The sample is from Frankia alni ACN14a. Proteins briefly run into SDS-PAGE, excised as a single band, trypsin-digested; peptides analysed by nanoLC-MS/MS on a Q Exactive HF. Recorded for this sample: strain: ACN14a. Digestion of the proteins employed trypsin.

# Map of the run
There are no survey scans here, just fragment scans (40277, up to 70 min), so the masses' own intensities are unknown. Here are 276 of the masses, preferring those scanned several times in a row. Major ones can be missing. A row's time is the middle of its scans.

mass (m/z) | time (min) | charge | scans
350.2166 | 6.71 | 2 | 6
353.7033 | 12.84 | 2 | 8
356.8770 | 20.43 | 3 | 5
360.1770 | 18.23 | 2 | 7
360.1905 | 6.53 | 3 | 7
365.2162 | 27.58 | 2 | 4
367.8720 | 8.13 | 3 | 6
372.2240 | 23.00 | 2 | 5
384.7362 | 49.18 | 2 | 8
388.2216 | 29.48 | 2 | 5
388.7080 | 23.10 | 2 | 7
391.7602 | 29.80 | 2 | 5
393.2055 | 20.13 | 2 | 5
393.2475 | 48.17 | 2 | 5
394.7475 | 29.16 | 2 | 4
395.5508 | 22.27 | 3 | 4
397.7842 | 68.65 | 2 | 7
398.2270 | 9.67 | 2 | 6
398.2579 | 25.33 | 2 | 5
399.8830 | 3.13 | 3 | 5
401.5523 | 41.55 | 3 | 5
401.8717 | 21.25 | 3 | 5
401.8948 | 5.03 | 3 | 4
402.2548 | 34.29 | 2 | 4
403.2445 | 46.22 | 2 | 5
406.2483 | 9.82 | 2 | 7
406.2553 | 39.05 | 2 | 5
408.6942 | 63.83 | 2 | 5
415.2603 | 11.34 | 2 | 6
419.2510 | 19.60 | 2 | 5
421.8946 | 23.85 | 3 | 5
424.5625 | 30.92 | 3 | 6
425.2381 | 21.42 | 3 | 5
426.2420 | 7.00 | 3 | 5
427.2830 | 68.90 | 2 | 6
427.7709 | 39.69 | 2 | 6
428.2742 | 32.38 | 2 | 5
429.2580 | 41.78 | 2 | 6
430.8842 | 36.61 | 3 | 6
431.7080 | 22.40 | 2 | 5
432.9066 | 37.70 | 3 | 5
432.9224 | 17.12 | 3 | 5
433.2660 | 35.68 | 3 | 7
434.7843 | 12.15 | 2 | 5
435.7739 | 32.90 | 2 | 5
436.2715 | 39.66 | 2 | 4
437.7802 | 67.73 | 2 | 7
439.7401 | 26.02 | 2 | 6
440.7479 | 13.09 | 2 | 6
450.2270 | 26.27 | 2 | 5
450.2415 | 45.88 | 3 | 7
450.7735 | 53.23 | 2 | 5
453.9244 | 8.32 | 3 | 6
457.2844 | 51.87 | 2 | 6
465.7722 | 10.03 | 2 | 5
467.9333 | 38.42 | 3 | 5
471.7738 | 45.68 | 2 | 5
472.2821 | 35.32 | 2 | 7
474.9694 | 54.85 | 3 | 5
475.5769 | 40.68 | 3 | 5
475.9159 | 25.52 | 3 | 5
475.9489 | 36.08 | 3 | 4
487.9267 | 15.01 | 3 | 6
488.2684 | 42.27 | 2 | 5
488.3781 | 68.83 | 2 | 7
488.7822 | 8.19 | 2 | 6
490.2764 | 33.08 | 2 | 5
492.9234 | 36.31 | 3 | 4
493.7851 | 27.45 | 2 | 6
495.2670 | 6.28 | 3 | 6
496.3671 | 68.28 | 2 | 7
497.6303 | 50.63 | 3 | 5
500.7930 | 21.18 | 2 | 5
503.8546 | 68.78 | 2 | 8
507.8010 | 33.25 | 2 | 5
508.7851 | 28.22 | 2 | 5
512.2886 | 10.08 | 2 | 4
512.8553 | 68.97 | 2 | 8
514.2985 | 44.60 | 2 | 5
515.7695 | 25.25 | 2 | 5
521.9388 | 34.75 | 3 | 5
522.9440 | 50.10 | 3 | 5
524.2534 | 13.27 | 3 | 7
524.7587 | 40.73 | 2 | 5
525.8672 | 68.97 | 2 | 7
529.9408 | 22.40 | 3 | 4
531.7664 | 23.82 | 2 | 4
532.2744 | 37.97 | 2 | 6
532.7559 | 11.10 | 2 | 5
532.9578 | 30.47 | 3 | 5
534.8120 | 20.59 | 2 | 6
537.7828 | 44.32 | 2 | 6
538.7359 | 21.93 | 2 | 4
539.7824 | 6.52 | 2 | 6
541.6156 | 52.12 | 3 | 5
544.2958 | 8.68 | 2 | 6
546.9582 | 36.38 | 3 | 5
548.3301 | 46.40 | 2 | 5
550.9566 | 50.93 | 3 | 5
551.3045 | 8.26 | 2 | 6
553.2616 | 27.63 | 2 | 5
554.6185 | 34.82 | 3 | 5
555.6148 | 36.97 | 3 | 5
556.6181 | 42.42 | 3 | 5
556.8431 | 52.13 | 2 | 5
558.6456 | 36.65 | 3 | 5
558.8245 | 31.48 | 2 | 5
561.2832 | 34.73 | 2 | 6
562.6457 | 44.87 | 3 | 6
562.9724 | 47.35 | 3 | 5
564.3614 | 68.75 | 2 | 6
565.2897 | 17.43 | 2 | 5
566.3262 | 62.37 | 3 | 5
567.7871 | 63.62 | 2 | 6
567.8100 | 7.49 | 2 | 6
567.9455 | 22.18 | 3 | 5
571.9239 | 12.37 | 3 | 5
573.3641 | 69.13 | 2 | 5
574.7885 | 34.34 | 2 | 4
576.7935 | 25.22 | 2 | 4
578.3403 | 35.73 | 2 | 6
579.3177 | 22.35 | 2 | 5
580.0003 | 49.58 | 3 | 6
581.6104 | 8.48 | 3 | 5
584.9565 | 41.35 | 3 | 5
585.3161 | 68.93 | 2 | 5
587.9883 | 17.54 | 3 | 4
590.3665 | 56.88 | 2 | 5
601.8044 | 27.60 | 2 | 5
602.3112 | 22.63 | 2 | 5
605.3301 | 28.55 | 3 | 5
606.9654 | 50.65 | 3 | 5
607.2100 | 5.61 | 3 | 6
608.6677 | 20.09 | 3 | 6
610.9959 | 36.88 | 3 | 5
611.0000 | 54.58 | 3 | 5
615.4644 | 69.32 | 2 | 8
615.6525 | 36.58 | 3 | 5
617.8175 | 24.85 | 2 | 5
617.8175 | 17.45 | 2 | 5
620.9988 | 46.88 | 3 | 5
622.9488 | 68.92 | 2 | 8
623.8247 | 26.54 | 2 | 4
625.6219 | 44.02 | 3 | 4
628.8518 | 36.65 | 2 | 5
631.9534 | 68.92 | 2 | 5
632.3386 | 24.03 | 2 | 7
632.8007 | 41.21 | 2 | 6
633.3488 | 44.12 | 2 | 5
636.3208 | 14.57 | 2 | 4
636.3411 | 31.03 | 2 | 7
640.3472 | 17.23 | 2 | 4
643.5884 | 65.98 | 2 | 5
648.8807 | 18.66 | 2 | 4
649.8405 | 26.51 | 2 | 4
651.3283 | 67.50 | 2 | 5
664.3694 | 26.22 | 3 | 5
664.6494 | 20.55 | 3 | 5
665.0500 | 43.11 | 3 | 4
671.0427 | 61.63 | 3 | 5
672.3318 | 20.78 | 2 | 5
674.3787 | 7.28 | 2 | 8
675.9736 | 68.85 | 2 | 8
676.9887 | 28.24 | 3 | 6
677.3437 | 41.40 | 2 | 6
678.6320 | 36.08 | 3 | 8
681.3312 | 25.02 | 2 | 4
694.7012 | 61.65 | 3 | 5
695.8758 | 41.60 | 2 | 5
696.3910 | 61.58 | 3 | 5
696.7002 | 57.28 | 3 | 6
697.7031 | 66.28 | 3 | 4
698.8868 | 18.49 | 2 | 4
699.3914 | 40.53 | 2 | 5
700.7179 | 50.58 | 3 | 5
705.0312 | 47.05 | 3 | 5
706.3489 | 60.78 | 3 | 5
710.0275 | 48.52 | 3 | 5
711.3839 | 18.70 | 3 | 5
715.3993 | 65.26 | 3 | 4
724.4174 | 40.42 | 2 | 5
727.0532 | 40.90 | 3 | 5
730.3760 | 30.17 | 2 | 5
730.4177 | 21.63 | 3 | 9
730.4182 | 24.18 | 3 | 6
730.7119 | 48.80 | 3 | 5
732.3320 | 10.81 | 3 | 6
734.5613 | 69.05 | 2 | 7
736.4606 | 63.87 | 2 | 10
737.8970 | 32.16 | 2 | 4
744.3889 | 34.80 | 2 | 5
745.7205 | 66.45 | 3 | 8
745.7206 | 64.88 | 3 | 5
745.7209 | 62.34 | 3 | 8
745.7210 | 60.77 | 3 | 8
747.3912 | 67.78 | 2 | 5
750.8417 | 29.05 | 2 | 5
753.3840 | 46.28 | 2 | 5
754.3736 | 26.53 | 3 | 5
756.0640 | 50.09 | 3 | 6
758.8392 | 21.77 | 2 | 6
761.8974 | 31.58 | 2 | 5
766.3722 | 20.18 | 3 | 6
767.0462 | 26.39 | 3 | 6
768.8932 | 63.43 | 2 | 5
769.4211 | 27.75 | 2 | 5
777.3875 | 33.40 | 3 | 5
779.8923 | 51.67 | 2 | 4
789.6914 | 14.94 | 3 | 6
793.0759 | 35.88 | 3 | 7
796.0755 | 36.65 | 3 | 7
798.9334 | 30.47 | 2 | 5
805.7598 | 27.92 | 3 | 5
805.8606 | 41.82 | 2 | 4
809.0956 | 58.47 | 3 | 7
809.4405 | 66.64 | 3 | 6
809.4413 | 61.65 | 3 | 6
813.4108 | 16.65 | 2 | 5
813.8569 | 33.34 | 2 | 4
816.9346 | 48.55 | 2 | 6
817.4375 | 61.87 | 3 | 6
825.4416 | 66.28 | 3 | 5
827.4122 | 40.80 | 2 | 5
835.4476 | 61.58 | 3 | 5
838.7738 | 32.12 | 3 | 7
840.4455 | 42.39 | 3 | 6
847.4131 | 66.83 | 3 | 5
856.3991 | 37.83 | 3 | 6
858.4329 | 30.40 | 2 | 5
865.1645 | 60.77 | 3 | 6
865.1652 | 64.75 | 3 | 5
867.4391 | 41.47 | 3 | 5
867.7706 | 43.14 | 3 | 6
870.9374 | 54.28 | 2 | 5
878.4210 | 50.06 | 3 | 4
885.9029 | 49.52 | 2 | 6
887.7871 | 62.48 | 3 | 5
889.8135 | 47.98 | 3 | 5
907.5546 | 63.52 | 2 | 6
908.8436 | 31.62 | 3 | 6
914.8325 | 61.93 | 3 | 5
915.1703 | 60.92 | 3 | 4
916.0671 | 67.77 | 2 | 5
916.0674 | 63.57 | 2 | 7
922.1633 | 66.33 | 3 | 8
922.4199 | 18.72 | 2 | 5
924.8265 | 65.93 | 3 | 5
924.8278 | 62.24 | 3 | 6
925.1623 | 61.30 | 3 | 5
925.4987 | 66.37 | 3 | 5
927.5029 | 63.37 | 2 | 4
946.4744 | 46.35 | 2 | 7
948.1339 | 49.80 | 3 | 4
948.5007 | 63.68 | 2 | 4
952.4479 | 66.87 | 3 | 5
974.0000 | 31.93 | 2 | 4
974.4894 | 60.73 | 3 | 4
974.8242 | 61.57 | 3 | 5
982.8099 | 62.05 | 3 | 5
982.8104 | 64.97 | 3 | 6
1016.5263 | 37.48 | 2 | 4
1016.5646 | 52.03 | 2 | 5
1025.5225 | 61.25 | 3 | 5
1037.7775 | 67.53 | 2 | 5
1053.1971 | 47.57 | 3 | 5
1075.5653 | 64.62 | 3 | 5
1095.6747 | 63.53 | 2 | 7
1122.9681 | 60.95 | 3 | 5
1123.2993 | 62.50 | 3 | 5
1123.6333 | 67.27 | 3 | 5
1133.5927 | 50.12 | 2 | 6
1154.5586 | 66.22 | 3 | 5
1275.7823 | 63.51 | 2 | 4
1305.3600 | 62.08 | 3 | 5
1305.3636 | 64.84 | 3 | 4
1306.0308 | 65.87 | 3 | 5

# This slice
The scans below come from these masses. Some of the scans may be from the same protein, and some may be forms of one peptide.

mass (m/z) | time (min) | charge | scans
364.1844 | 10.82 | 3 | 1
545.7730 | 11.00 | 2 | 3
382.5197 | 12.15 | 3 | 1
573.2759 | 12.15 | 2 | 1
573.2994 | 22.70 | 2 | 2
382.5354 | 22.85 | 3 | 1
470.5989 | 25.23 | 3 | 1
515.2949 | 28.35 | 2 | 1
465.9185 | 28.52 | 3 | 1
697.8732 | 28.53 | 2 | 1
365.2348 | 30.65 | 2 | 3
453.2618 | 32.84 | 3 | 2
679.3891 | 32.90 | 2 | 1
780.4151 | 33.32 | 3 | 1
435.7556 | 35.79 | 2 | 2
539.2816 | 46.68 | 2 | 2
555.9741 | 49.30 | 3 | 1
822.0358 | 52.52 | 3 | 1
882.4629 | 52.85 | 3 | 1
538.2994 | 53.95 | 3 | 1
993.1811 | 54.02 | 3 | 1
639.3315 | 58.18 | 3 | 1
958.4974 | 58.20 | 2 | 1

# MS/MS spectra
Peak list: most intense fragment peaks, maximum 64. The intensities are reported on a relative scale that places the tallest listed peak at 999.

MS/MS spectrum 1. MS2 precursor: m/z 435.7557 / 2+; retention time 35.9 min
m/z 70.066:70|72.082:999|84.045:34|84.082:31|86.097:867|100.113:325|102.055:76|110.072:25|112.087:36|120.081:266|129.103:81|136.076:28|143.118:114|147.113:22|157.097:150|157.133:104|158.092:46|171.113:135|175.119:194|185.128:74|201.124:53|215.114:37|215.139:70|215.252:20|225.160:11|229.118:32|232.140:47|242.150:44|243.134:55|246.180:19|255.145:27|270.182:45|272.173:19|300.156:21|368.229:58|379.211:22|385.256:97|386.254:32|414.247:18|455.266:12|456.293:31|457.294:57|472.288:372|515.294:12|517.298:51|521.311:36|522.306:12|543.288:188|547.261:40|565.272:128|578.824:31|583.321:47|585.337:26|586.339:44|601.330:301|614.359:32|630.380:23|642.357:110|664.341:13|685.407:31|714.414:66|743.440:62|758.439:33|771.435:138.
Likeliest peptide: VGLESPLR
Confidence in the match: confident
Identified fragments: [(70.066, "Imm-P"), (72.082, "Imm-V"), (84.045, "Imm-E-H2O"), (86.097, "Imm-L/I"), (102.055, "Imm-E"), (112.087, "Imm-R-NH3"), (129.103, "a2"), (143.118, "int GL-CO"), (157.097, "b2"), (158.092, "y1-NH3"), (171.113, "int GL"), (175.119, "y1"), (215.139, "int LE-CO"), (243.134, "int LE"), (270.182, "b3"), (300.156, "int GLE"), (368.229, "y3-NH3"), (385.256, "y3"), (455.266, "y4-NH3"), (472.288, "y4"), (583.321, "y5-H2O"), (601.330, "y5"), (714.414, "y6"), (771.435, "y7")]

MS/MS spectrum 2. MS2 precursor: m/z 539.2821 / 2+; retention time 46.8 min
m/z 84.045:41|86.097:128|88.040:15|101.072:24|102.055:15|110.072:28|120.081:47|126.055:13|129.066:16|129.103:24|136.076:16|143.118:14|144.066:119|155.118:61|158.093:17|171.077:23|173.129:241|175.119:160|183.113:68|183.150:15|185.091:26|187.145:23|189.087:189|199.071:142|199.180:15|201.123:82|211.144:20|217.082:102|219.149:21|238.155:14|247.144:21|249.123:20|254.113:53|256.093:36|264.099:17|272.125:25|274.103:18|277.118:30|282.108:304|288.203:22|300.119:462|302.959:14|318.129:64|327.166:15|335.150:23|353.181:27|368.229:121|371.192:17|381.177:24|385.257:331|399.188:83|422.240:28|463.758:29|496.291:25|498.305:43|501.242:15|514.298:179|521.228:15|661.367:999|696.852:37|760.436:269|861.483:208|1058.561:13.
Likeliest peptide: DTTVFEPLR
Confidence in the match: confident
Identified fragments: [(84.045, "Imm-E-H2O"), (86.097, "Imm-L/I"), (88.040, "a1"), (102.055, "Imm-E"), (120.081, "Imm-F"), (158.093, "y1-NH3"), (173.129, "int TV-CO"), (175.119, "y1"), (183.113, "int TV-H2O"), (183.150, "int PL-CO"), (189.087, "a2"), (199.071, "b2-H2O"), (201.123, "int TV"), (211.144, "int PL"), (217.082, "b2"), (219.149, "int VF-CO"), (247.144, "int VF"), (249.123, "int FE-CO"), (277.118, "int FE"), (288.203, "y2"), (300.119, "b3-H2O"), (318.129, "b3"), (368.229, "y3-NH3"), (385.257, "y3"), (399.188, "b4-H2O"), (422.240, "y7-H2O++"), (496.291, "y4-H2O"), (514.298, "y4"), (661.367, "y5"), (760.436, "y6"), (861.483, "y7")]

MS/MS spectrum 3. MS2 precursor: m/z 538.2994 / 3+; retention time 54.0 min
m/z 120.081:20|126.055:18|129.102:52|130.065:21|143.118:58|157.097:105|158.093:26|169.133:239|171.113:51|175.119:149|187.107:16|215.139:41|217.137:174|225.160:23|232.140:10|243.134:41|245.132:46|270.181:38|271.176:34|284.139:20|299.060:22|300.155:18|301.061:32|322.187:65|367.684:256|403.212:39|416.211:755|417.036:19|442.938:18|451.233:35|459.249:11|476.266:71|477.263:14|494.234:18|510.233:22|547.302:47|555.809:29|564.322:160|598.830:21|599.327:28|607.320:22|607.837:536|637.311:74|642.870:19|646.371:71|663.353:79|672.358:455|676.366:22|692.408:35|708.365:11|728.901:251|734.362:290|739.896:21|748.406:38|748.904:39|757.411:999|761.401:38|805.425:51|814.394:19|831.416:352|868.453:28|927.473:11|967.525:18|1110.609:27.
Compared with scan 1, the neutral mass is about 742.38 Da heavier. Shared peaks include scan 1's b2, b3 and y1.
Likeliest peptide: VGLESPLRDVAGMLR
Confidence in the match: confident
Identified fragments: [(129.102, "a2"), (143.118, "int GL-CO"), (157.097, "b2"), (158.093, "y1-NH3"), (171.113, "int GL"), (175.119, "y1"), (215.139, "int LE-CO"), (243.134, "int LE"), (270.181, "b3"), (271.176, "y2-NH3"), (300.155, "int GLE"), (459.249, "y8++"), (476.266, "y4"), (547.302, "y5"), (555.809, "y10-NH3++"), (564.322, "y10++"), (598.830, "y11-H2O++"), (599.327, "y11-NH3++"), (607.837, "y11++"), (646.371, "y6"), (663.353, "b13++"), (672.358, "y12++"), (728.901, "y13++"), (748.406, "y14-H2O++"), (748.904, "y14-NH3++"), (757.411, "y14++"), (761.401, "y7"), (967.525, "b9"), (1110.609, "y10-NH3")]
Likely interfering peptide: LMPPWEFR/2 at m/z 538.27, with b2 245.132, y2 322.187, y3 451.233, y4 637.311, y5 734.362, y6 831.416

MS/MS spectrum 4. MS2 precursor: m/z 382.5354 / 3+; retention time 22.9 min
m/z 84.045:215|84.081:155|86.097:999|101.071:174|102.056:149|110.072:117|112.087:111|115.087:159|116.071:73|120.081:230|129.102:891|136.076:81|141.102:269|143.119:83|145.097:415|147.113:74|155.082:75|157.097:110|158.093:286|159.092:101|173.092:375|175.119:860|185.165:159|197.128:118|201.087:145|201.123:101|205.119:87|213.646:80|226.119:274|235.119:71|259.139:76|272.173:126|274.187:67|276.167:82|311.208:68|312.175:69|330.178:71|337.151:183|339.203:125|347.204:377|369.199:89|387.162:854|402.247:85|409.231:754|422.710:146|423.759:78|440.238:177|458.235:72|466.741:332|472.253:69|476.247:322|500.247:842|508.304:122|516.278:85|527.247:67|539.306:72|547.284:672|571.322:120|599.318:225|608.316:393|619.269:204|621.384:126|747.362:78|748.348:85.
Likeliest peptide: RDDLVAEATR
Confidence in the match: confident
Identified fragments: [(84.045, "Imm-E-H2O"), (86.097, "Imm-L/I"), (102.056, "Imm-E"), (112.087, "Imm-R-NH3"), (158.093, "y1-NH3"), (175.119, "y1"), (259.139, "y2-NH3"), (276.167, "y2"), (330.178, "y3-NH3"), (347.204, "y3"), (387.162, "b3"), (458.235, "y4-H2O"), (472.253, "a4"), (476.247, "y4"), (500.247, "b4"), (547.284, "y5"), (571.322, "a5"), (599.318, "b5")]

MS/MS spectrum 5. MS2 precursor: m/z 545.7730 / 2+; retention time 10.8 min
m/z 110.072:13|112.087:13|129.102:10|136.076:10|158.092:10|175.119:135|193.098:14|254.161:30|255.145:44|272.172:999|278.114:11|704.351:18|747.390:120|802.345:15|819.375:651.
Likeliest peptide: GYGAAAGRDPR
Confidence in the match: probable
Identified fragments: [(112.087, "Imm-R-NH3"), (136.076, "Imm-Y"), (158.092, "y1-NH3"), (175.119, "y1"), (193.098, "a2"), (254.161, "y2-H2O"), (255.145, "y2-NH3"), (272.172, "y2"), (278.114, "b3"), (704.351, "b8"), (802.345, "b9-NH3"), (819.375, "b9")]

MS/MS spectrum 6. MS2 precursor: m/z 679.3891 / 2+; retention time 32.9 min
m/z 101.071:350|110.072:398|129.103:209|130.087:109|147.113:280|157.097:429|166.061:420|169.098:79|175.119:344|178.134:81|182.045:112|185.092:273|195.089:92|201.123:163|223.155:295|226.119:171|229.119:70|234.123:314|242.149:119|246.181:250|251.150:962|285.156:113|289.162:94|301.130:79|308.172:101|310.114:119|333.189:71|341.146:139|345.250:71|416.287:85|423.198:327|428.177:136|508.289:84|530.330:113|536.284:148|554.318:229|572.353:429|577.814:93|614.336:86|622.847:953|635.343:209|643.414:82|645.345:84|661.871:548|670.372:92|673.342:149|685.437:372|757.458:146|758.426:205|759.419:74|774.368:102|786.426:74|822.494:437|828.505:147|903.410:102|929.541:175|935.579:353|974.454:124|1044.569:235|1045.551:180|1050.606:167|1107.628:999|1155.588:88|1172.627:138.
Likeliest peptide: LHGDLHLGQVLR
Confidence in the match: confident
Identified fragments: [(101.071, "Imm-Q"), (110.072, "Imm-H"), (175.119, "y1"), (195.089, "int HG"), (201.123, "int DL-CO"), (223.155, "a2"), (229.119, "int DL"), (251.150, "b2"), (285.156, "int GQV"), (308.172, "b3"), (310.114, "int HGD"), (423.198, "b4"), (508.289, "a5"), (536.284, "b5"), (554.318, "y10++"), (572.353, "y5"), (614.336, "y11-NH3++"), (622.847, "y11++"), (645.345, "a6"), (673.342, "b6"), (685.437, "y6"), (758.426, "a7"), (786.426, "b7"), (822.494, "y7"), (935.579, "y8"), (1050.606, "y9"), (1107.628, "y10")]
Likely interfering peptide: SPQDTANLNAVVK/2 at m/z 678.86, with y1 147.113, b2 185.092, y2 246.181, y3 345.250, y4 416.287, b4 428.177, y5 530.330, y6 643.414, y7 757.458, y9 929.541, y10 1044.569, y11 1172.627

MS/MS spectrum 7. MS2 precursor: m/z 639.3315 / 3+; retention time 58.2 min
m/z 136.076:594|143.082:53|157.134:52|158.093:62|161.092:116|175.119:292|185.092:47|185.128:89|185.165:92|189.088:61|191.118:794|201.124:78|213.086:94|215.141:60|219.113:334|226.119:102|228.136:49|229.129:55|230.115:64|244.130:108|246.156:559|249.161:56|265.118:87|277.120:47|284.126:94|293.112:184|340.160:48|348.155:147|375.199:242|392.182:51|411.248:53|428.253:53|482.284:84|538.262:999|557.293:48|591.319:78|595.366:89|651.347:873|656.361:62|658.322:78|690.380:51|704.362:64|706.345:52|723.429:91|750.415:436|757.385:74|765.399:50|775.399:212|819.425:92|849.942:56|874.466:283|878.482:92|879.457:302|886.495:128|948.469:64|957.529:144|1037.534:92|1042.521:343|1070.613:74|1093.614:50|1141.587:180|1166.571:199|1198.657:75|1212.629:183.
Likeliest peptide: AFELDKAVYEVLYEAR
Confidence in the match: confident
Identified fragments: [(136.076, "Imm-Y"), (158.093, "y1-NH3"), (175.119, "y1"), (191.118, "a2"), (219.113, "b2"), (229.129, "y2-NH3"), (244.130, "int DK"), (246.156, "y2"), (265.118, "int YE-CO"), (277.120, "int FE"), (293.112, "int YE"), (348.155, "b3"), (375.199, "y3"), (392.182, "int VYE"), (428.253, "int LDKA"), (538.262, "y4"), (651.347, "y5"), (704.362, "b6"), (750.415, "y6"), (757.385, "b7-H2O"), (775.399, "b7"), (874.466, "b8"), (879.457, "y7"), (1037.534, "b9"), (1042.521, "y8"), (1141.587, "y9"), (1166.571, "b10"), (1212.629, "y10")]
Likely interfering peptide: TSPDAFVQLAYQLAHVR/3 at m/z 639.34, with b2 189.088, y3 411.248, y4 482.284, y5 595.366, y6 723.429, y7 886.495, y8 957.529, y9 1070.613

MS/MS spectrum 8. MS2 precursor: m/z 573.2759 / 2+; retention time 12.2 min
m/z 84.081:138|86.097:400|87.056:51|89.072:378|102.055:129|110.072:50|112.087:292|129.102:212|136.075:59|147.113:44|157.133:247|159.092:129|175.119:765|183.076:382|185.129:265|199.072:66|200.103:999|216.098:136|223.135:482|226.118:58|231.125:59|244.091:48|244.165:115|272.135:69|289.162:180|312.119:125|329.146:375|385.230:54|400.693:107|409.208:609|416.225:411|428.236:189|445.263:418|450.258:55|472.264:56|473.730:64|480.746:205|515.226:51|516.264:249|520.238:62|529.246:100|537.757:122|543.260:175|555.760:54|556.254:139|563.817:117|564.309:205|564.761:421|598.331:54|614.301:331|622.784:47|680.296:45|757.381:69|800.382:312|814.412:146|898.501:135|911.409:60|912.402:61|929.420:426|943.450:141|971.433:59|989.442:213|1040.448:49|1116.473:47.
Likeliest peptide: AQEWADRNR
Confidence in the match: confident
Identified fragments: [(87.056, "Imm-N"), (102.055, "Imm-E"), (112.087, "Imm-R-NH3"), (159.092, "Imm-W"), (175.119, "y1"), (183.076, "b2-NH3"), (200.103, "b2"), (272.135, "y2-NH3"), (289.162, "y2"), (312.119, "b3-NH3"), (329.146, "b3"), (400.693, "y6-NH3++"), (409.208, "y6++"), (428.236, "y3-NH3"), (445.263, "y3"), (473.730, "y7++"), (515.226, "b4"), (529.246, "y8-NH3++"), (537.757, "y8++"), (543.260, "y4-NH3"), (564.761, "precursor-NH3++"), (614.301, "y5-NH3"), (800.382, "y6-NH3"), (929.420, "y7-NH3"), (971.433, "b8")]

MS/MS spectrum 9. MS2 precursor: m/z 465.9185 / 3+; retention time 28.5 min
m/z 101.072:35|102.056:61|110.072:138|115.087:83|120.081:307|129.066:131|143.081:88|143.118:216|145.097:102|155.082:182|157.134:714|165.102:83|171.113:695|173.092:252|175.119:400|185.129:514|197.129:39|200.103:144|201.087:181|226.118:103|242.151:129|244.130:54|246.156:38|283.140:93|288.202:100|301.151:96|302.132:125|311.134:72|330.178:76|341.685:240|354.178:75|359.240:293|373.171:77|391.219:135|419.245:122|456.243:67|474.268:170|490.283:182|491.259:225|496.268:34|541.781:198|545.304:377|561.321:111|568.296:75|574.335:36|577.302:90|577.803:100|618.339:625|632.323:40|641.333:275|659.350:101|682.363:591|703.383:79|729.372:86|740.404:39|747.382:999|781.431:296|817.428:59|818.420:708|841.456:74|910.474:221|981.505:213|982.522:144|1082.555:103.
Likeliest peptide: LGAATAEVHADLAR picked at isotope +1
Confidence in the match: confident
Identified fragments: [(101.072, "int GA-CO"), (102.056, "Imm-E"), (110.072, "Imm-H"), (115.087, "int AA-CO"), (129.066, "int GA"), (143.081, "int AA"), (143.118, "a2"), (145.097, "int AT-CO"), (155.082, "int AT-H2O"), (157.134, "int LA-CO"), (171.113, "b2"), (173.092, "int AT"), (175.119, "y1"), (185.129, "int LA"), (200.103, "int GAA"), (201.087, "int AE"), (226.118, "int AAT-H2O"), (242.151, "b3"), (244.130, "int AAT"), (246.156, "y2"), (301.151, "int GAAT"), (302.132, "int TAE"), (341.685, "y6++"), (359.240, "y3"), (373.171, "int ATAE"), (391.219, "y7++"), (474.268, "y4"), (491.259, "y9++"), (541.781, "y10++"), (545.304, "y5"), (568.296, "y11-H2O++"), (577.302, "y11++"), (577.803, "y11++ 13C"), (632.323, "y13-H2O++"), (641.333, "y13++"), (682.363, "y6"), (781.431, "y7"), (910.474, "y8"), (981.505, "y9"), (1082.555, "y10")]

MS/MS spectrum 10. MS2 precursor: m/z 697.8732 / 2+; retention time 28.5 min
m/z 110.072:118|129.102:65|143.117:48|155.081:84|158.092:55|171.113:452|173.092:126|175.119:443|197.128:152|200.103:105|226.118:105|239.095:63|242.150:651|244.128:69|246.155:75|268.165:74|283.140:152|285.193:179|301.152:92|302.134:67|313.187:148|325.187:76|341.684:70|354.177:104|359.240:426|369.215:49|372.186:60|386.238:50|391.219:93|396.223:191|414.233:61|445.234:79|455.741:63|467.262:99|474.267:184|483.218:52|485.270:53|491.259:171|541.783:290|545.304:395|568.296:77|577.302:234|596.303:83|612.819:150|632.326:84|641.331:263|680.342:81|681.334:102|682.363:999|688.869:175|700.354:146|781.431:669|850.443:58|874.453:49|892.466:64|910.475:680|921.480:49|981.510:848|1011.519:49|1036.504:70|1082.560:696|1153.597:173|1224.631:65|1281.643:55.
Likeliest peptide: LGAATAEVHADLAR
Confidence in the match: confident
Identified fragments: [(110.072, "Imm-H"), (143.117, "a2"), (155.081, "int AT-H2O"), (158.092, "y1-NH3"), (171.113, "b2"), (173.092, "int AT"), (175.119, "y1"), (200.103, "int GAA"), (226.118, "int AAT-H2O"), (242.150, "b3"), (244.128, "int AAT"), (246.155, "y2"), (285.193, "a4"), (301.152, "int GAAT"), (302.134, "int TAE"), (313.187, "b4"), (359.240, "y3"), (386.238, "a5"), (391.219, "y7++"), (396.223, "b5-H2O"), (414.233, "b5"), (455.741, "y8++"), (467.262, "b6-H2O"), (474.267, "y4"), (485.270, "b6"), (491.259, "y9++"), (541.783, "y10++"), (545.304, "y5"), (568.296, "y11-H2O++"), (577.302, "y11++"), (596.303, "b7-H2O"), (612.819, "y12++"), (632.326, "y13-H2O++"), (641.331, "y13++"), (682.363, "y6"), (688.869, "precursor-H2O++"), (781.431, "y7"), (850.443, "b9"), (892.466, "y8-H2O"), (910.475, "y8"), (921.480, "b10"), (981.510, "y9"), (1036.504, "b11"), (1082.560, "y10"), (1153.597, "y11"), (1224.631, "y12"), (1281.643, "y13")]

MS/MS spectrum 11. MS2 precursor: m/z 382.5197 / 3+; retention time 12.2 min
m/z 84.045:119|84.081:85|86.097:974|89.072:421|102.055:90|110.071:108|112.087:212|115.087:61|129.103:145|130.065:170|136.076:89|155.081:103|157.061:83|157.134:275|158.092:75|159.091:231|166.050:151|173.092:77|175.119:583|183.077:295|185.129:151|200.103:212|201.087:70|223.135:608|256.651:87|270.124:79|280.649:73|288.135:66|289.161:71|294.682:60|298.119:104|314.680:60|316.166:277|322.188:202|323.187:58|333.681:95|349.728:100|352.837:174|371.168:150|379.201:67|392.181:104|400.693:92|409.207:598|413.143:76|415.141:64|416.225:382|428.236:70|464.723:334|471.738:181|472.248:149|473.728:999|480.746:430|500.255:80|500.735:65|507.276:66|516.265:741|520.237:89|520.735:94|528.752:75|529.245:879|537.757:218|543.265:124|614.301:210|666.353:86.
The same neutral mass as scan 8, at another charge and at about the same time. Shared peaks include that scan's b2, y1, y2, y6++, y7++ and y8++.
Likeliest peptide: AQEWADRNR
Confidence in the match: confident
Identified fragments: [(84.045, "Imm-E-H2O"), (102.055, "Imm-E"), (112.087, "Imm-R-NH3"), (158.092, "y1-NH3"), (159.091, "Imm-W"), (175.119, "y1"), (183.077, "b2-NH3"), (200.103, "b2"), (223.135, "y3++"), (280.649, "y4++"), (289.161, "y2"), (316.166, "y5++"), (400.693, "y6-NH3++"), (409.207, "y6++"), (428.236, "y3-NH3"), (464.723, "y7-H2O++"), (473.728, "y7++"), (528.752, "y8-H2O++"), (529.245, "y8-NH3++"), (537.757, "y8++"), (543.265, "y4-NH3"), (614.301, "y5-NH3")]

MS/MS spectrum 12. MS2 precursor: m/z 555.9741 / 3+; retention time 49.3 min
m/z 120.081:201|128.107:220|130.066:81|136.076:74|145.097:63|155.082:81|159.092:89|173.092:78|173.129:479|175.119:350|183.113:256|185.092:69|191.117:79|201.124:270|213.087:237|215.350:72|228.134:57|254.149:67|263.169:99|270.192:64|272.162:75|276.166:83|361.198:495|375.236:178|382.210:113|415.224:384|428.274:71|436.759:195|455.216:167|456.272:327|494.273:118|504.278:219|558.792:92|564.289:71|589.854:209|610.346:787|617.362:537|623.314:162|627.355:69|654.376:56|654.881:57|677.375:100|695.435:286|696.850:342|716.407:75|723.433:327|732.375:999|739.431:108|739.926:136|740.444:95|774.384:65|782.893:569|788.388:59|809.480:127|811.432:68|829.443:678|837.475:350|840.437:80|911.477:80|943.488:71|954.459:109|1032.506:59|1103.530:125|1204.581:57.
Likeliest peptide: RLWPGLNPDLEVTR
Confidence in the match: confident
Identified fragments: [(155.082, "int PG"), (159.092, "Imm-W"), (175.119, "y1"), (185.092, "int PD-CO"), (213.087, "int PD"), (228.134, "int LN"), (270.192, "b2"), (276.166, "y2"), (375.236, "y3"), (382.210, "int PGLN"), (415.224, "y7++"), (428.274, "a3"), (455.216, "int PDLE"), (456.272, "b3"), (504.278, "y4"), (610.346, "b5"), (617.362, "y5"), (695.435, "a6"), (723.433, "b6"), (809.480, "a7"), (811.432, "y7-H2O"), (829.443, "y7"), (837.475, "b7"), (943.488, "y8")]
Likely interfering peptide: SLAYLAFGNR/2 at m/z 556.30, with b2 201.124, b3 272.162, y5 564.289, y6 677.375, y7 840.437, y8 911.477

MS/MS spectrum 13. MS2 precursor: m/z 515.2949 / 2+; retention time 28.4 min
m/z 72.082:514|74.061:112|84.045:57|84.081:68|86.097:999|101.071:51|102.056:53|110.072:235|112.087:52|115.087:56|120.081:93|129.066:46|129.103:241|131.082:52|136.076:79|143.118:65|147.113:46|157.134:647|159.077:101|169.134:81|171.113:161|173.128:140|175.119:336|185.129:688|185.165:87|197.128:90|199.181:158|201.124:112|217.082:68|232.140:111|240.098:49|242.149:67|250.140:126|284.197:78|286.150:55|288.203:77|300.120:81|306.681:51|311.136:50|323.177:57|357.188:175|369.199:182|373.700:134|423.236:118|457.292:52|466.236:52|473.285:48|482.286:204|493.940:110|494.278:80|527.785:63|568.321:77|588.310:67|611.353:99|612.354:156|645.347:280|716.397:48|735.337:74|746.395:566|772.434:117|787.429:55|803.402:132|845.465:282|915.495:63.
Likeliest peptide: ALVTYLHGR
Confidence in the match: confident
Identified fragments: [(72.082, "Imm-V"), (74.061, "Imm-T"), (86.097, "Imm-L/I"), (110.072, "Imm-H"), (112.087, "Imm-R-NH3"), (136.076, "Imm-Y"), (157.134, "a2"), (173.128, "int VT-CO"), (175.119, "y1"), (185.129, "b2"), (201.124, "int VT"), (232.140, "y2"), (284.197, "b3"), (323.177, "y5++"), (369.199, "y3"), (373.700, "y6++"), (423.236, "y7++"), (482.286, "y4"), (645.347, "y5"), (746.395, "y6"), (845.465, "y7")]
Likely interfering peptide: IGAADAQALAK/2 at m/z 514.79, with y1 147.113, b2 171.113, b3 242.149, y7 716.397, y8 787.429, y10 915.495

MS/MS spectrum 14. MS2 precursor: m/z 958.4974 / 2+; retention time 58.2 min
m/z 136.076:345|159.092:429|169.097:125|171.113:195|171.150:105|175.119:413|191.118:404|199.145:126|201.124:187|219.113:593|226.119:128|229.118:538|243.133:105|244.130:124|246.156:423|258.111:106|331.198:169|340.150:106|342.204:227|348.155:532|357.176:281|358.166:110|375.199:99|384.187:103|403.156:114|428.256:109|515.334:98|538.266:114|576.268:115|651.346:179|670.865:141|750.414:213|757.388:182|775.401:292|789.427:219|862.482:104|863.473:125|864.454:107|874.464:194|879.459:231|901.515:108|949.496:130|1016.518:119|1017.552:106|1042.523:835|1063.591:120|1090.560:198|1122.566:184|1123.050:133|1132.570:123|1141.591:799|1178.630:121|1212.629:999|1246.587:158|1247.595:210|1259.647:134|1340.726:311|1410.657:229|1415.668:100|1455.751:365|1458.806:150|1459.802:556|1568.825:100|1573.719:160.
Same neutral mass as scan 7, in a different charge state and at about the same time. Shared peaks include scan 7's y3, y4, y5, y6, y7, y8, y9 and y10.
Likeliest peptide: AFELDKAVYEVLYEAR
Confidence in the match: confident
Identified fragments: [(136.076, "Imm-Y"), (171.113, "int AV"), (175.119, "y1"), (191.118, "a2"), (201.124, "int LD-CO"), (219.113, "b2"), (229.118, "int LD"), (243.133, "int EL"), (244.130, "int DK"), (246.156, "y2"), (342.204, "int EVL"), (348.155, "b3"), (375.199, "y3"), (538.266, "y4"), (576.268, "b5"), (651.346, "y5"), (670.865, "y11++"), (750.414, "y6"), (757.388, "b7-H2O"), (775.401, "b7"), (874.464, "b8"), (879.459, "y7"), (949.496, "precursor-H2O++"), (1042.523, "y8"), (1141.591, "y9"), (1212.629, "y10"), (1340.726, "y11"), (1455.751, "y12"), (1568.825, "y13")]

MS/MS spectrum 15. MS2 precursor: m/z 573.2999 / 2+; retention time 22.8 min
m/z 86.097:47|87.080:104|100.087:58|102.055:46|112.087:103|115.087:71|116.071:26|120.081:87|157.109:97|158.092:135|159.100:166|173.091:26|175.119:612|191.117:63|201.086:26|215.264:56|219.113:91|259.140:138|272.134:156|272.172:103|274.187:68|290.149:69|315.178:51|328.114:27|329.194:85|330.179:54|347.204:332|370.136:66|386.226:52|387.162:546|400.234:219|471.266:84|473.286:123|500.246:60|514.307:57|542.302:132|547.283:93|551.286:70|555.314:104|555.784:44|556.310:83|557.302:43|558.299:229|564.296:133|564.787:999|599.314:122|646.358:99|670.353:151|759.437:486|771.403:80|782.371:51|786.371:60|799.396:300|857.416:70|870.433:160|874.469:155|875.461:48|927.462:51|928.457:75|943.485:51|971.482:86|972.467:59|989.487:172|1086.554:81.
Same neutral mass as scan 4, in a different charge state and at about the same time. Recurring here: that scan's b3, b4, b5, y1, y3 and y5.
Likeliest peptide: RDDLVAEATR
Confidence in the match: confident
Identified fragments: [(86.097, "Imm-L/I"), (102.055, "Imm-E"), (112.087, "Imm-R-NH3"), (157.109, "y1-H2O"), (158.092, "y1-NH3"), (173.091, "int AT"), (175.119, "y1"), (201.086, "int AE"), (259.140, "y2-NH3"), (272.134, "b2"), (329.194, "y3-H2O"), (330.179, "y3-NH3"), (347.204, "y3"), (370.136, "b3-NH3"), (387.162, "b3"), (500.246, "b4"), (547.283, "y5"), (564.296, "precursor-H2O++"), (564.787, "precursor-NH3++"), (599.314, "b5"), (646.358, "y6"), (670.353, "b6"), (759.437, "y7"), (771.403, "a7"), (782.371, "b7-NH3"), (799.396, "b7"), (870.433, "b8"), (874.469, "y8"), (943.485, "a9"), (971.482, "b9"), (972.467, "y9-NH3"), (989.487, "y9")]

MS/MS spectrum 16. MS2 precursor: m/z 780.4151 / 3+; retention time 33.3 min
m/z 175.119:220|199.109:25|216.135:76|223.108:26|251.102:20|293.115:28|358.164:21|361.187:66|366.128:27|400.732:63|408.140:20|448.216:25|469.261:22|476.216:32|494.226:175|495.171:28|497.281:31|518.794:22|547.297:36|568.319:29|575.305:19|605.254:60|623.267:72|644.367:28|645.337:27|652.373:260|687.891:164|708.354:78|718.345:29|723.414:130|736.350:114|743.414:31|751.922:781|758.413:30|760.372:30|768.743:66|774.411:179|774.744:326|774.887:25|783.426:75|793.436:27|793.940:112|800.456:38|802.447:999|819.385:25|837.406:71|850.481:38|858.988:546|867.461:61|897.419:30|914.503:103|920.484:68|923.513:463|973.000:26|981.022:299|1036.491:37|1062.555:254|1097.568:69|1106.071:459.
Likeliest peptide: KSYDELTGAAPAVVHPRPFQR
Confidence in the match: confident
Identified fragments: [(175.119, "y1"), (199.109, "b2-NH3"), (216.135, "b2"), (223.108, "int SY-CO"), (251.102, "int SY"), (358.164, "int DEL"), (361.187, "b3-H2O"), (366.128, "int SYD"), (400.732, "y6++"), (408.140, "int YDE"), (469.261, "y7++"), (476.216, "b4-H2O"), (494.226, "b4"), (495.171, "int SYDE"), (518.794, "y8++"), (547.297, "y4"), (605.254, "b5-H2O"), (623.267, "b5"), (652.373, "y11++"), (687.891, "y12++"), (708.354, "a6"), (718.345, "b6-H2O"), (723.414, "y13++"), (736.350, "b6"), (743.414, "y14-NH3++"), (751.922, "y14++"), (774.411, "precursor-H2O+++"), (774.744, "precursor-NH3+++"), (783.426, "y6-NH3"), (793.436, "y15-H2O++"), (793.940, "y15-NH3++"), (800.456, "y6"), (802.447, "y15++"), (819.385, "b7-H2O"), (837.406, "b7"), (850.481, "y16-NH3++"), (858.988, "y16++"), (914.503, "y17-H2O++"), (920.484, "y7-NH3"), (923.513, "y17++"), (981.022, "y18++"), (1036.491, "b10"), (1062.555, "y19++"), (1097.568, "y20-NH3++"), (1106.071, "y20++")]

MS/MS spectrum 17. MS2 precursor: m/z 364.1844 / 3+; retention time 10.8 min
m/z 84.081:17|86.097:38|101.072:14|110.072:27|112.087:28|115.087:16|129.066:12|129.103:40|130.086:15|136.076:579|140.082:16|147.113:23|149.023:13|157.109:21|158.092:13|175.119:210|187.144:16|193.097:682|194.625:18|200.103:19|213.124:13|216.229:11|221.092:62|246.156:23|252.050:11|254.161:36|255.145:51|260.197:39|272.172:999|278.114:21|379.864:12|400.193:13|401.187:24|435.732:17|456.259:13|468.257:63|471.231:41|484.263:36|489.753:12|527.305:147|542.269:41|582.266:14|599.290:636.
The same neutral mass as scan 5, in a different charge state and at about the same time. The peaks in common include scan 5's b3, y1 and y2.
Likeliest peptide: GYGAAAGRDPR
Confidence in the match: probable
Identified fragments: [(101.072, "int GA-CO"), (112.087, "Imm-R-NH3"), (129.066, "int GA"), (136.076, "Imm-Y"), (157.109, "y1-H2O"), (158.092, "y1-NH3"), (175.119, "y1"), (193.097, "a2"), (200.103, "int GAA"), (221.092, "b2"), (254.161, "y2-H2O"), (255.145, "y2-NH3"), (272.172, "y2"), (278.114, "b3"), (400.193, "int AGRD"), (401.187, "b9-H2O++"), (435.732, "y9++")]

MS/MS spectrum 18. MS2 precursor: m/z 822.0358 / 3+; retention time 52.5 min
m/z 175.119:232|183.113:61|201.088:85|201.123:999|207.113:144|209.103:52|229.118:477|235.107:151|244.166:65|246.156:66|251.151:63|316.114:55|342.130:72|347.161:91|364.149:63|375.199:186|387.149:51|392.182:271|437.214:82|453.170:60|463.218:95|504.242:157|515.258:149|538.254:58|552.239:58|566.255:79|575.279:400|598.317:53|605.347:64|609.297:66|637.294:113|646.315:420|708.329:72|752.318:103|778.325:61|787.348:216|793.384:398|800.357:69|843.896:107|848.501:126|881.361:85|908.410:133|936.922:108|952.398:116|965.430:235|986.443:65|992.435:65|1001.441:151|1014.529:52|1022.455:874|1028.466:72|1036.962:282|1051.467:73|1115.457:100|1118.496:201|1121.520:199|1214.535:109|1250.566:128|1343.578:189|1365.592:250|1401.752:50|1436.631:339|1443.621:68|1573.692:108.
Likeliest peptide: DLYAEADLHADEVGGDFAAEAER
Confidence in the match: confident
Identified fragments: [(175.119, "y1"), (201.088, "int AE"), (201.123, "a2"), (207.113, "int YA-CO"), (209.103, "int HA"), (229.118, "b2"), (235.107, "int YA"), (251.151, "int LH"), (316.114, "int EAD"), (364.149, "int YAE"), (375.199, "y3"), (387.149, "int AEAD"), (392.182, "b3"), (437.214, "int ADLH"), (453.170, "int HADE"), (463.218, "b4"), (504.242, "y4"), (575.279, "y5"), (646.315, "y6"), (778.325, "b7"), (787.348, "y15++"), (793.384, "y7"), (843.896, "y16++"), (908.410, "y8"), (936.922, "y18++"), (965.430, "y9"), (992.435, "y19-H2O++"), (1001.441, "y19++"), (1022.455, "y10"), (1028.466, "b9"), (1036.962, "y20++"), (1118.496, "y21++"), (1121.520, "y11"), (1214.535, "b11"), (1250.566, "y12"), (1343.578, "b12"), (1365.592, "y13"), (1436.631, "y14"), (1573.692, "y15")]

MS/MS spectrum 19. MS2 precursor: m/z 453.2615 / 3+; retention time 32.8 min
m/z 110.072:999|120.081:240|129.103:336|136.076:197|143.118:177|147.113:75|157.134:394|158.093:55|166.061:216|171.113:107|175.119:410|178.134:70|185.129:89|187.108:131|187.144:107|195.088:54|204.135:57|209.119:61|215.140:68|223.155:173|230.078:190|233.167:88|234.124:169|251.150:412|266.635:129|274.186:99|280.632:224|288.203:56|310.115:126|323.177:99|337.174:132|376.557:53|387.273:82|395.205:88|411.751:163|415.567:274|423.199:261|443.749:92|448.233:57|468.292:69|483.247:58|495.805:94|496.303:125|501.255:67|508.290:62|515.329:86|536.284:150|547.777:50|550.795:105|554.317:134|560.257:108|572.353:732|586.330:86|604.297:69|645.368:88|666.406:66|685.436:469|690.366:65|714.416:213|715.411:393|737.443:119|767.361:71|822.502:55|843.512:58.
The same neutral mass as scan 6, in a different charge state and at about the same time. Recurring here: that scan's b2, b4, b5, y1, y5, y6, y7 and y10++.
Likeliest peptide: LHGDLHLGQVLR
Confidence in the match: confident
Identified fragments: [(110.072, "Imm-H"), (143.118, "int LG-CO"), (158.093, "y1-NH3"), (171.113, "int LG"), (175.119, "y1"), (195.088, "int HG"), (223.155, "a2"), (251.150, "b2"), (288.203, "y2"), (310.115, "int HGD"), (337.174, "b6++"), (387.273, "y3"), (395.205, "a4"), (411.751, "y7++"), (415.567, "y11+++"), (423.199, "b4"), (468.292, "y8++"), (508.290, "a5"), (515.329, "y4"), (536.284, "b5"), (554.317, "y10++"), (572.353, "y5"), (685.436, "y6"), (822.502, "y7")]

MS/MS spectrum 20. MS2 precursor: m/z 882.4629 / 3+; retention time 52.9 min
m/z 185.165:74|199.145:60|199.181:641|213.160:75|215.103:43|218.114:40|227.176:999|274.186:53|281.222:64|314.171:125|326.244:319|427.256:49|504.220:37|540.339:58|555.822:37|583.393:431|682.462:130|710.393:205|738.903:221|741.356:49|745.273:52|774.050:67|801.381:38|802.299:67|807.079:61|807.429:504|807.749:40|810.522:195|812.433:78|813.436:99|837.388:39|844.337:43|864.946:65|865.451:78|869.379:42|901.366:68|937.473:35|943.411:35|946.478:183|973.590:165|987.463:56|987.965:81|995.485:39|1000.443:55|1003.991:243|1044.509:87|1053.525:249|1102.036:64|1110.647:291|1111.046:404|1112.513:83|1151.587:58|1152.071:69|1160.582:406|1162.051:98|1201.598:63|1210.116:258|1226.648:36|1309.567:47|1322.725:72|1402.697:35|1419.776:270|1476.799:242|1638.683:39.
Likeliest peptide: LLVVDVDYDHGPPDHYQVPLVVR
Confidence in the match: confident
Identified fragments: [(185.165, "int LV-CO"), (199.145, "int VV"), (199.181, "a2"), (213.160, "int LV"), (215.103, "int VD"), (227.176, "b2"), (274.186, "y2"), (314.171, "int VVD"), (326.244, "b3"), (427.256, "int LVVD"), (540.339, "b5"), (555.822, "y9++"), (583.393, "y5"), (682.462, "y6"), (710.393, "y12++"), (738.903, "y13++"), (774.050, "y20+++"), (807.079, "y21+++"), (807.429, "y14++"), (810.522, "y7"), (864.946, "y15++"), (865.451, "y15++ 13C"), (937.473, "y16-H2O++"), (946.478, "y16++"), (973.590, "y8"), (995.485, "y17-NH3++"), (1003.991, "y17++"), (1053.525, "y18++"), (1102.036, "y19-H2O++"), (1110.647, "y9"), (1111.046, "y19++"), (1160.582, "y20++"), (1201.598, "y21-NH3++"), (1210.116, "y21++"), (1322.725, "y11"), (1402.697, "b13-H2O"), (1419.776, "y12"), (1476.799, "y13")]

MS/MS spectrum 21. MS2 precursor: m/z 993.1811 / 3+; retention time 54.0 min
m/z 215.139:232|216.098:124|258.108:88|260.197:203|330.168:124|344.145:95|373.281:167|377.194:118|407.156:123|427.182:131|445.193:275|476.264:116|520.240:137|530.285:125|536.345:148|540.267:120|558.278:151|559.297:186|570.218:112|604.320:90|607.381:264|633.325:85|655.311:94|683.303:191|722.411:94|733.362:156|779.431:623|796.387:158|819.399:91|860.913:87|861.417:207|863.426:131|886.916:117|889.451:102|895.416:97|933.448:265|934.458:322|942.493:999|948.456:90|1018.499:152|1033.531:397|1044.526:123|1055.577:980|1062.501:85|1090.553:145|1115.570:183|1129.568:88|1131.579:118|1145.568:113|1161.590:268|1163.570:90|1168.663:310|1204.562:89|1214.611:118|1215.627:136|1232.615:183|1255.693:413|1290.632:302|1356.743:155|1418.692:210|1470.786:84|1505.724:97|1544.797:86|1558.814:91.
Likeliest peptide: TLDDLPAHAVGAEQSNTSIIYGDAYILK picked at isotope +2
Confidence in the match: probable
Identified fragments: [(215.139, "b2"), (216.098, "int QS"), (258.108, "int EQ"), (260.197, "y2"), (330.168, "b3"), (344.145, "int LDD"), (373.281, "y3"), (377.194, "int PAHA"), (407.156, "int YGDA"), (427.182, "b4-H2O"), (445.193, "b4"), (476.264, "int PAHAV"), (530.285, "a5"), (536.345, "y4"), (540.267, "b5-H2O"), (558.278, "b5"), (607.381, "y5"), (722.411, "y6"), (779.431, "y7"), (860.913, "b17++"), (861.417, "b17++ 13C"), (863.426, "b8"), (895.416, "b18-H2O++"), (934.458, "b9"), (942.493, "y8"), (1033.531, "b10"), (1055.577, "y9"), (1090.553, "b11"), (1161.590, "b12"), (1168.663, "y10"), (1255.693, "y11"), (1290.632, "b13"), (1356.743, "y12"), (1418.692, "b14"), (1470.786, "y13"), (1505.724, "b15")]

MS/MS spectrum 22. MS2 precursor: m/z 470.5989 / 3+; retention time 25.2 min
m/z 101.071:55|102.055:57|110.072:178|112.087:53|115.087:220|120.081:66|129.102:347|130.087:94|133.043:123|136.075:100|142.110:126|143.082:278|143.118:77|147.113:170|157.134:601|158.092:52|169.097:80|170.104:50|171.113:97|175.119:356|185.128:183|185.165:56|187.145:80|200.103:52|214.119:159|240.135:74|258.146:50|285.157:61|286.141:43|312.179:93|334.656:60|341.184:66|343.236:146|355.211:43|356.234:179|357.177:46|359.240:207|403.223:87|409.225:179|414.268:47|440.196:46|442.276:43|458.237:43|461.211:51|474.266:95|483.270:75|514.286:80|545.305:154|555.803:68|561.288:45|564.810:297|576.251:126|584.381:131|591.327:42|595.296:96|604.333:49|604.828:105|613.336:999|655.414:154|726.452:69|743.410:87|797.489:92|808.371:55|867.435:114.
Likeliest peptide: ALPTRQPTADALR
Confidence in the match: confident
Identified fragments: [(101.071, "Imm-Q"), (112.087, "Imm-R-NH3"), (157.134, "a2"), (158.092, "y1-NH3"), (175.119, "y1"), (185.128, "b2"), (355.211, "int PTR"), (359.240, "y3"), (409.225, "y11+++"), (474.266, "y4"), (483.270, "int PTRQ"), (514.286, "y9++"), (545.305, "y5"), (555.803, "y10-H2O++"), (564.810, "y10++"), (604.333, "y11-H2O++"), (604.828, "y11-NH3++"), (613.336, "y11++"), (743.410, "y7")]

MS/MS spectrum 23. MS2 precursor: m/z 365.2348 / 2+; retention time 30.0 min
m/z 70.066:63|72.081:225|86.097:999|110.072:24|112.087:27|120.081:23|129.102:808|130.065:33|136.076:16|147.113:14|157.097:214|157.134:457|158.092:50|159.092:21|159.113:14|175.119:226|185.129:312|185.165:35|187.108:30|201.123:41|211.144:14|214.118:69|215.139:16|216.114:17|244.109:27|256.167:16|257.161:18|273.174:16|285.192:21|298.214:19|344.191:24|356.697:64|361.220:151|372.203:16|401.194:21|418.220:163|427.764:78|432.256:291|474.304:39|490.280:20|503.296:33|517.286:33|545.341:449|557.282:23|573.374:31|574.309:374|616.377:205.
Likeliest peptide: LALASVR
Confidence in the match: confident
Identified fragments: [(72.081, "Imm-V"), (86.097, "Imm-L/I"), (112.087, "Imm-R-NH3"), (157.134, "a2"), (158.092, "y1-NH3"), (159.113, "int SV-CO"), (175.119, "y1"), (185.129, "b2"), (187.108, "int SV"), (256.167, "int ALA"), (257.161, "y2-NH3"), (273.174, "y5++"), (298.214, "b3"), (344.191, "y3-NH3"), (361.220, "y3"), (432.256, "y4"), (545.341, "y5"), (616.377, "y6")]
Likely interfering peptide: GVGVGWR/2 at m/z 365.70, with b2 157.097, b3 214.118, y3 418.220, y4 517.286, y5 574.309

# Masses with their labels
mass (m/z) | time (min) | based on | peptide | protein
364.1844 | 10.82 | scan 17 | GYGAAAGRDPR | Maltokinase (Q0RDE3)
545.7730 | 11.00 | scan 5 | GYGAAAGRDPR | Maltokinase (Q0RDE3)
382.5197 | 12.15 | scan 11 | AQEWADRNR | Maltokinase (Q0RDE3)
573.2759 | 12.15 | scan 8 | AQEWADRNR | Maltokinase (Q0RDE3)
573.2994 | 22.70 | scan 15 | RDDLVAEATR | Maltokinase (Q0RDE3)
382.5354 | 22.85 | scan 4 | RDDLVAEATR | Maltokinase (Q0RDE3)
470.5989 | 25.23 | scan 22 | ALPTRQPTADALR | Maltokinase (Q0RDE3)
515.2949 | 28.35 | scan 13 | ALVTYLHGR | Maltokinase (Q0RDE3)
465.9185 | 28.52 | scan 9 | LGAATAEVHADLAR picked at isotope +1 | Maltokinase (Q0RDE3)
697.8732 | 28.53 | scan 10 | LGAATAEVHADLAR | Maltokinase (Q0RDE3)
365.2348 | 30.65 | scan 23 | LALASVR | Maltokinase (Q0RDE3)
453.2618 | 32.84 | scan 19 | LHGDLHLGQVLR | Maltokinase (Q0RDE3)
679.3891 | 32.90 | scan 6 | LHGDLHLGQVLR | Maltokinase (Q0RDE3)
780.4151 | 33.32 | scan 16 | KSYDELTGAAPAVVHPRPFQR | Maltokinase (Q0RDE3)
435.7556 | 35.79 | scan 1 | VGLESPLR | Maltokinase (Q0RDE3)
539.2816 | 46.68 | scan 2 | DTTVFEPLR | Maltokinase (Q0RDE3)
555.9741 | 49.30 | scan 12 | RLWPGLNPDLEVTR | Maltokinase (Q0RDE3)
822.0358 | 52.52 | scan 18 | DLYAEADLHADEVGGDFAAEAER | Maltokinase (Q0RDE3)
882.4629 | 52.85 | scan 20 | LLVVDVDYDHGPPDHYQVPLVVR | Maltokinase (Q0RDE3)
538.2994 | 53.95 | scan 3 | VGLESPLRDVAGMLR | Maltokinase (Q0RDE3)
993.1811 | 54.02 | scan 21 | TLDDLPAHAVGAEQSNTSIIYGDAYILK picked at isotope +2 | Maltokinase (Q0RDE3)
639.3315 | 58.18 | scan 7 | AFELDKAVYEVLYEAR | Maltokinase (Q0RDE3)
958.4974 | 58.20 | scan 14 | AFELDKAVYEVLYEAR | Maltokinase (Q0RDE3)

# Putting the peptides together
- Scans 1, 2, 3, 4, 5, 6, 7, 8, 9, 10, 11, 12, 13, 14, 15, 16, 17, 18, 19, 20, 21, 22 and 23: 17 peptides of Maltokinase (FRAAL5901, Q0RDE3). These scans cover residues 37-68, 111-148, 152-165, 209-274, 294-326, 348-362, 385-393, 399-409 and 417-432 of its 486 residues.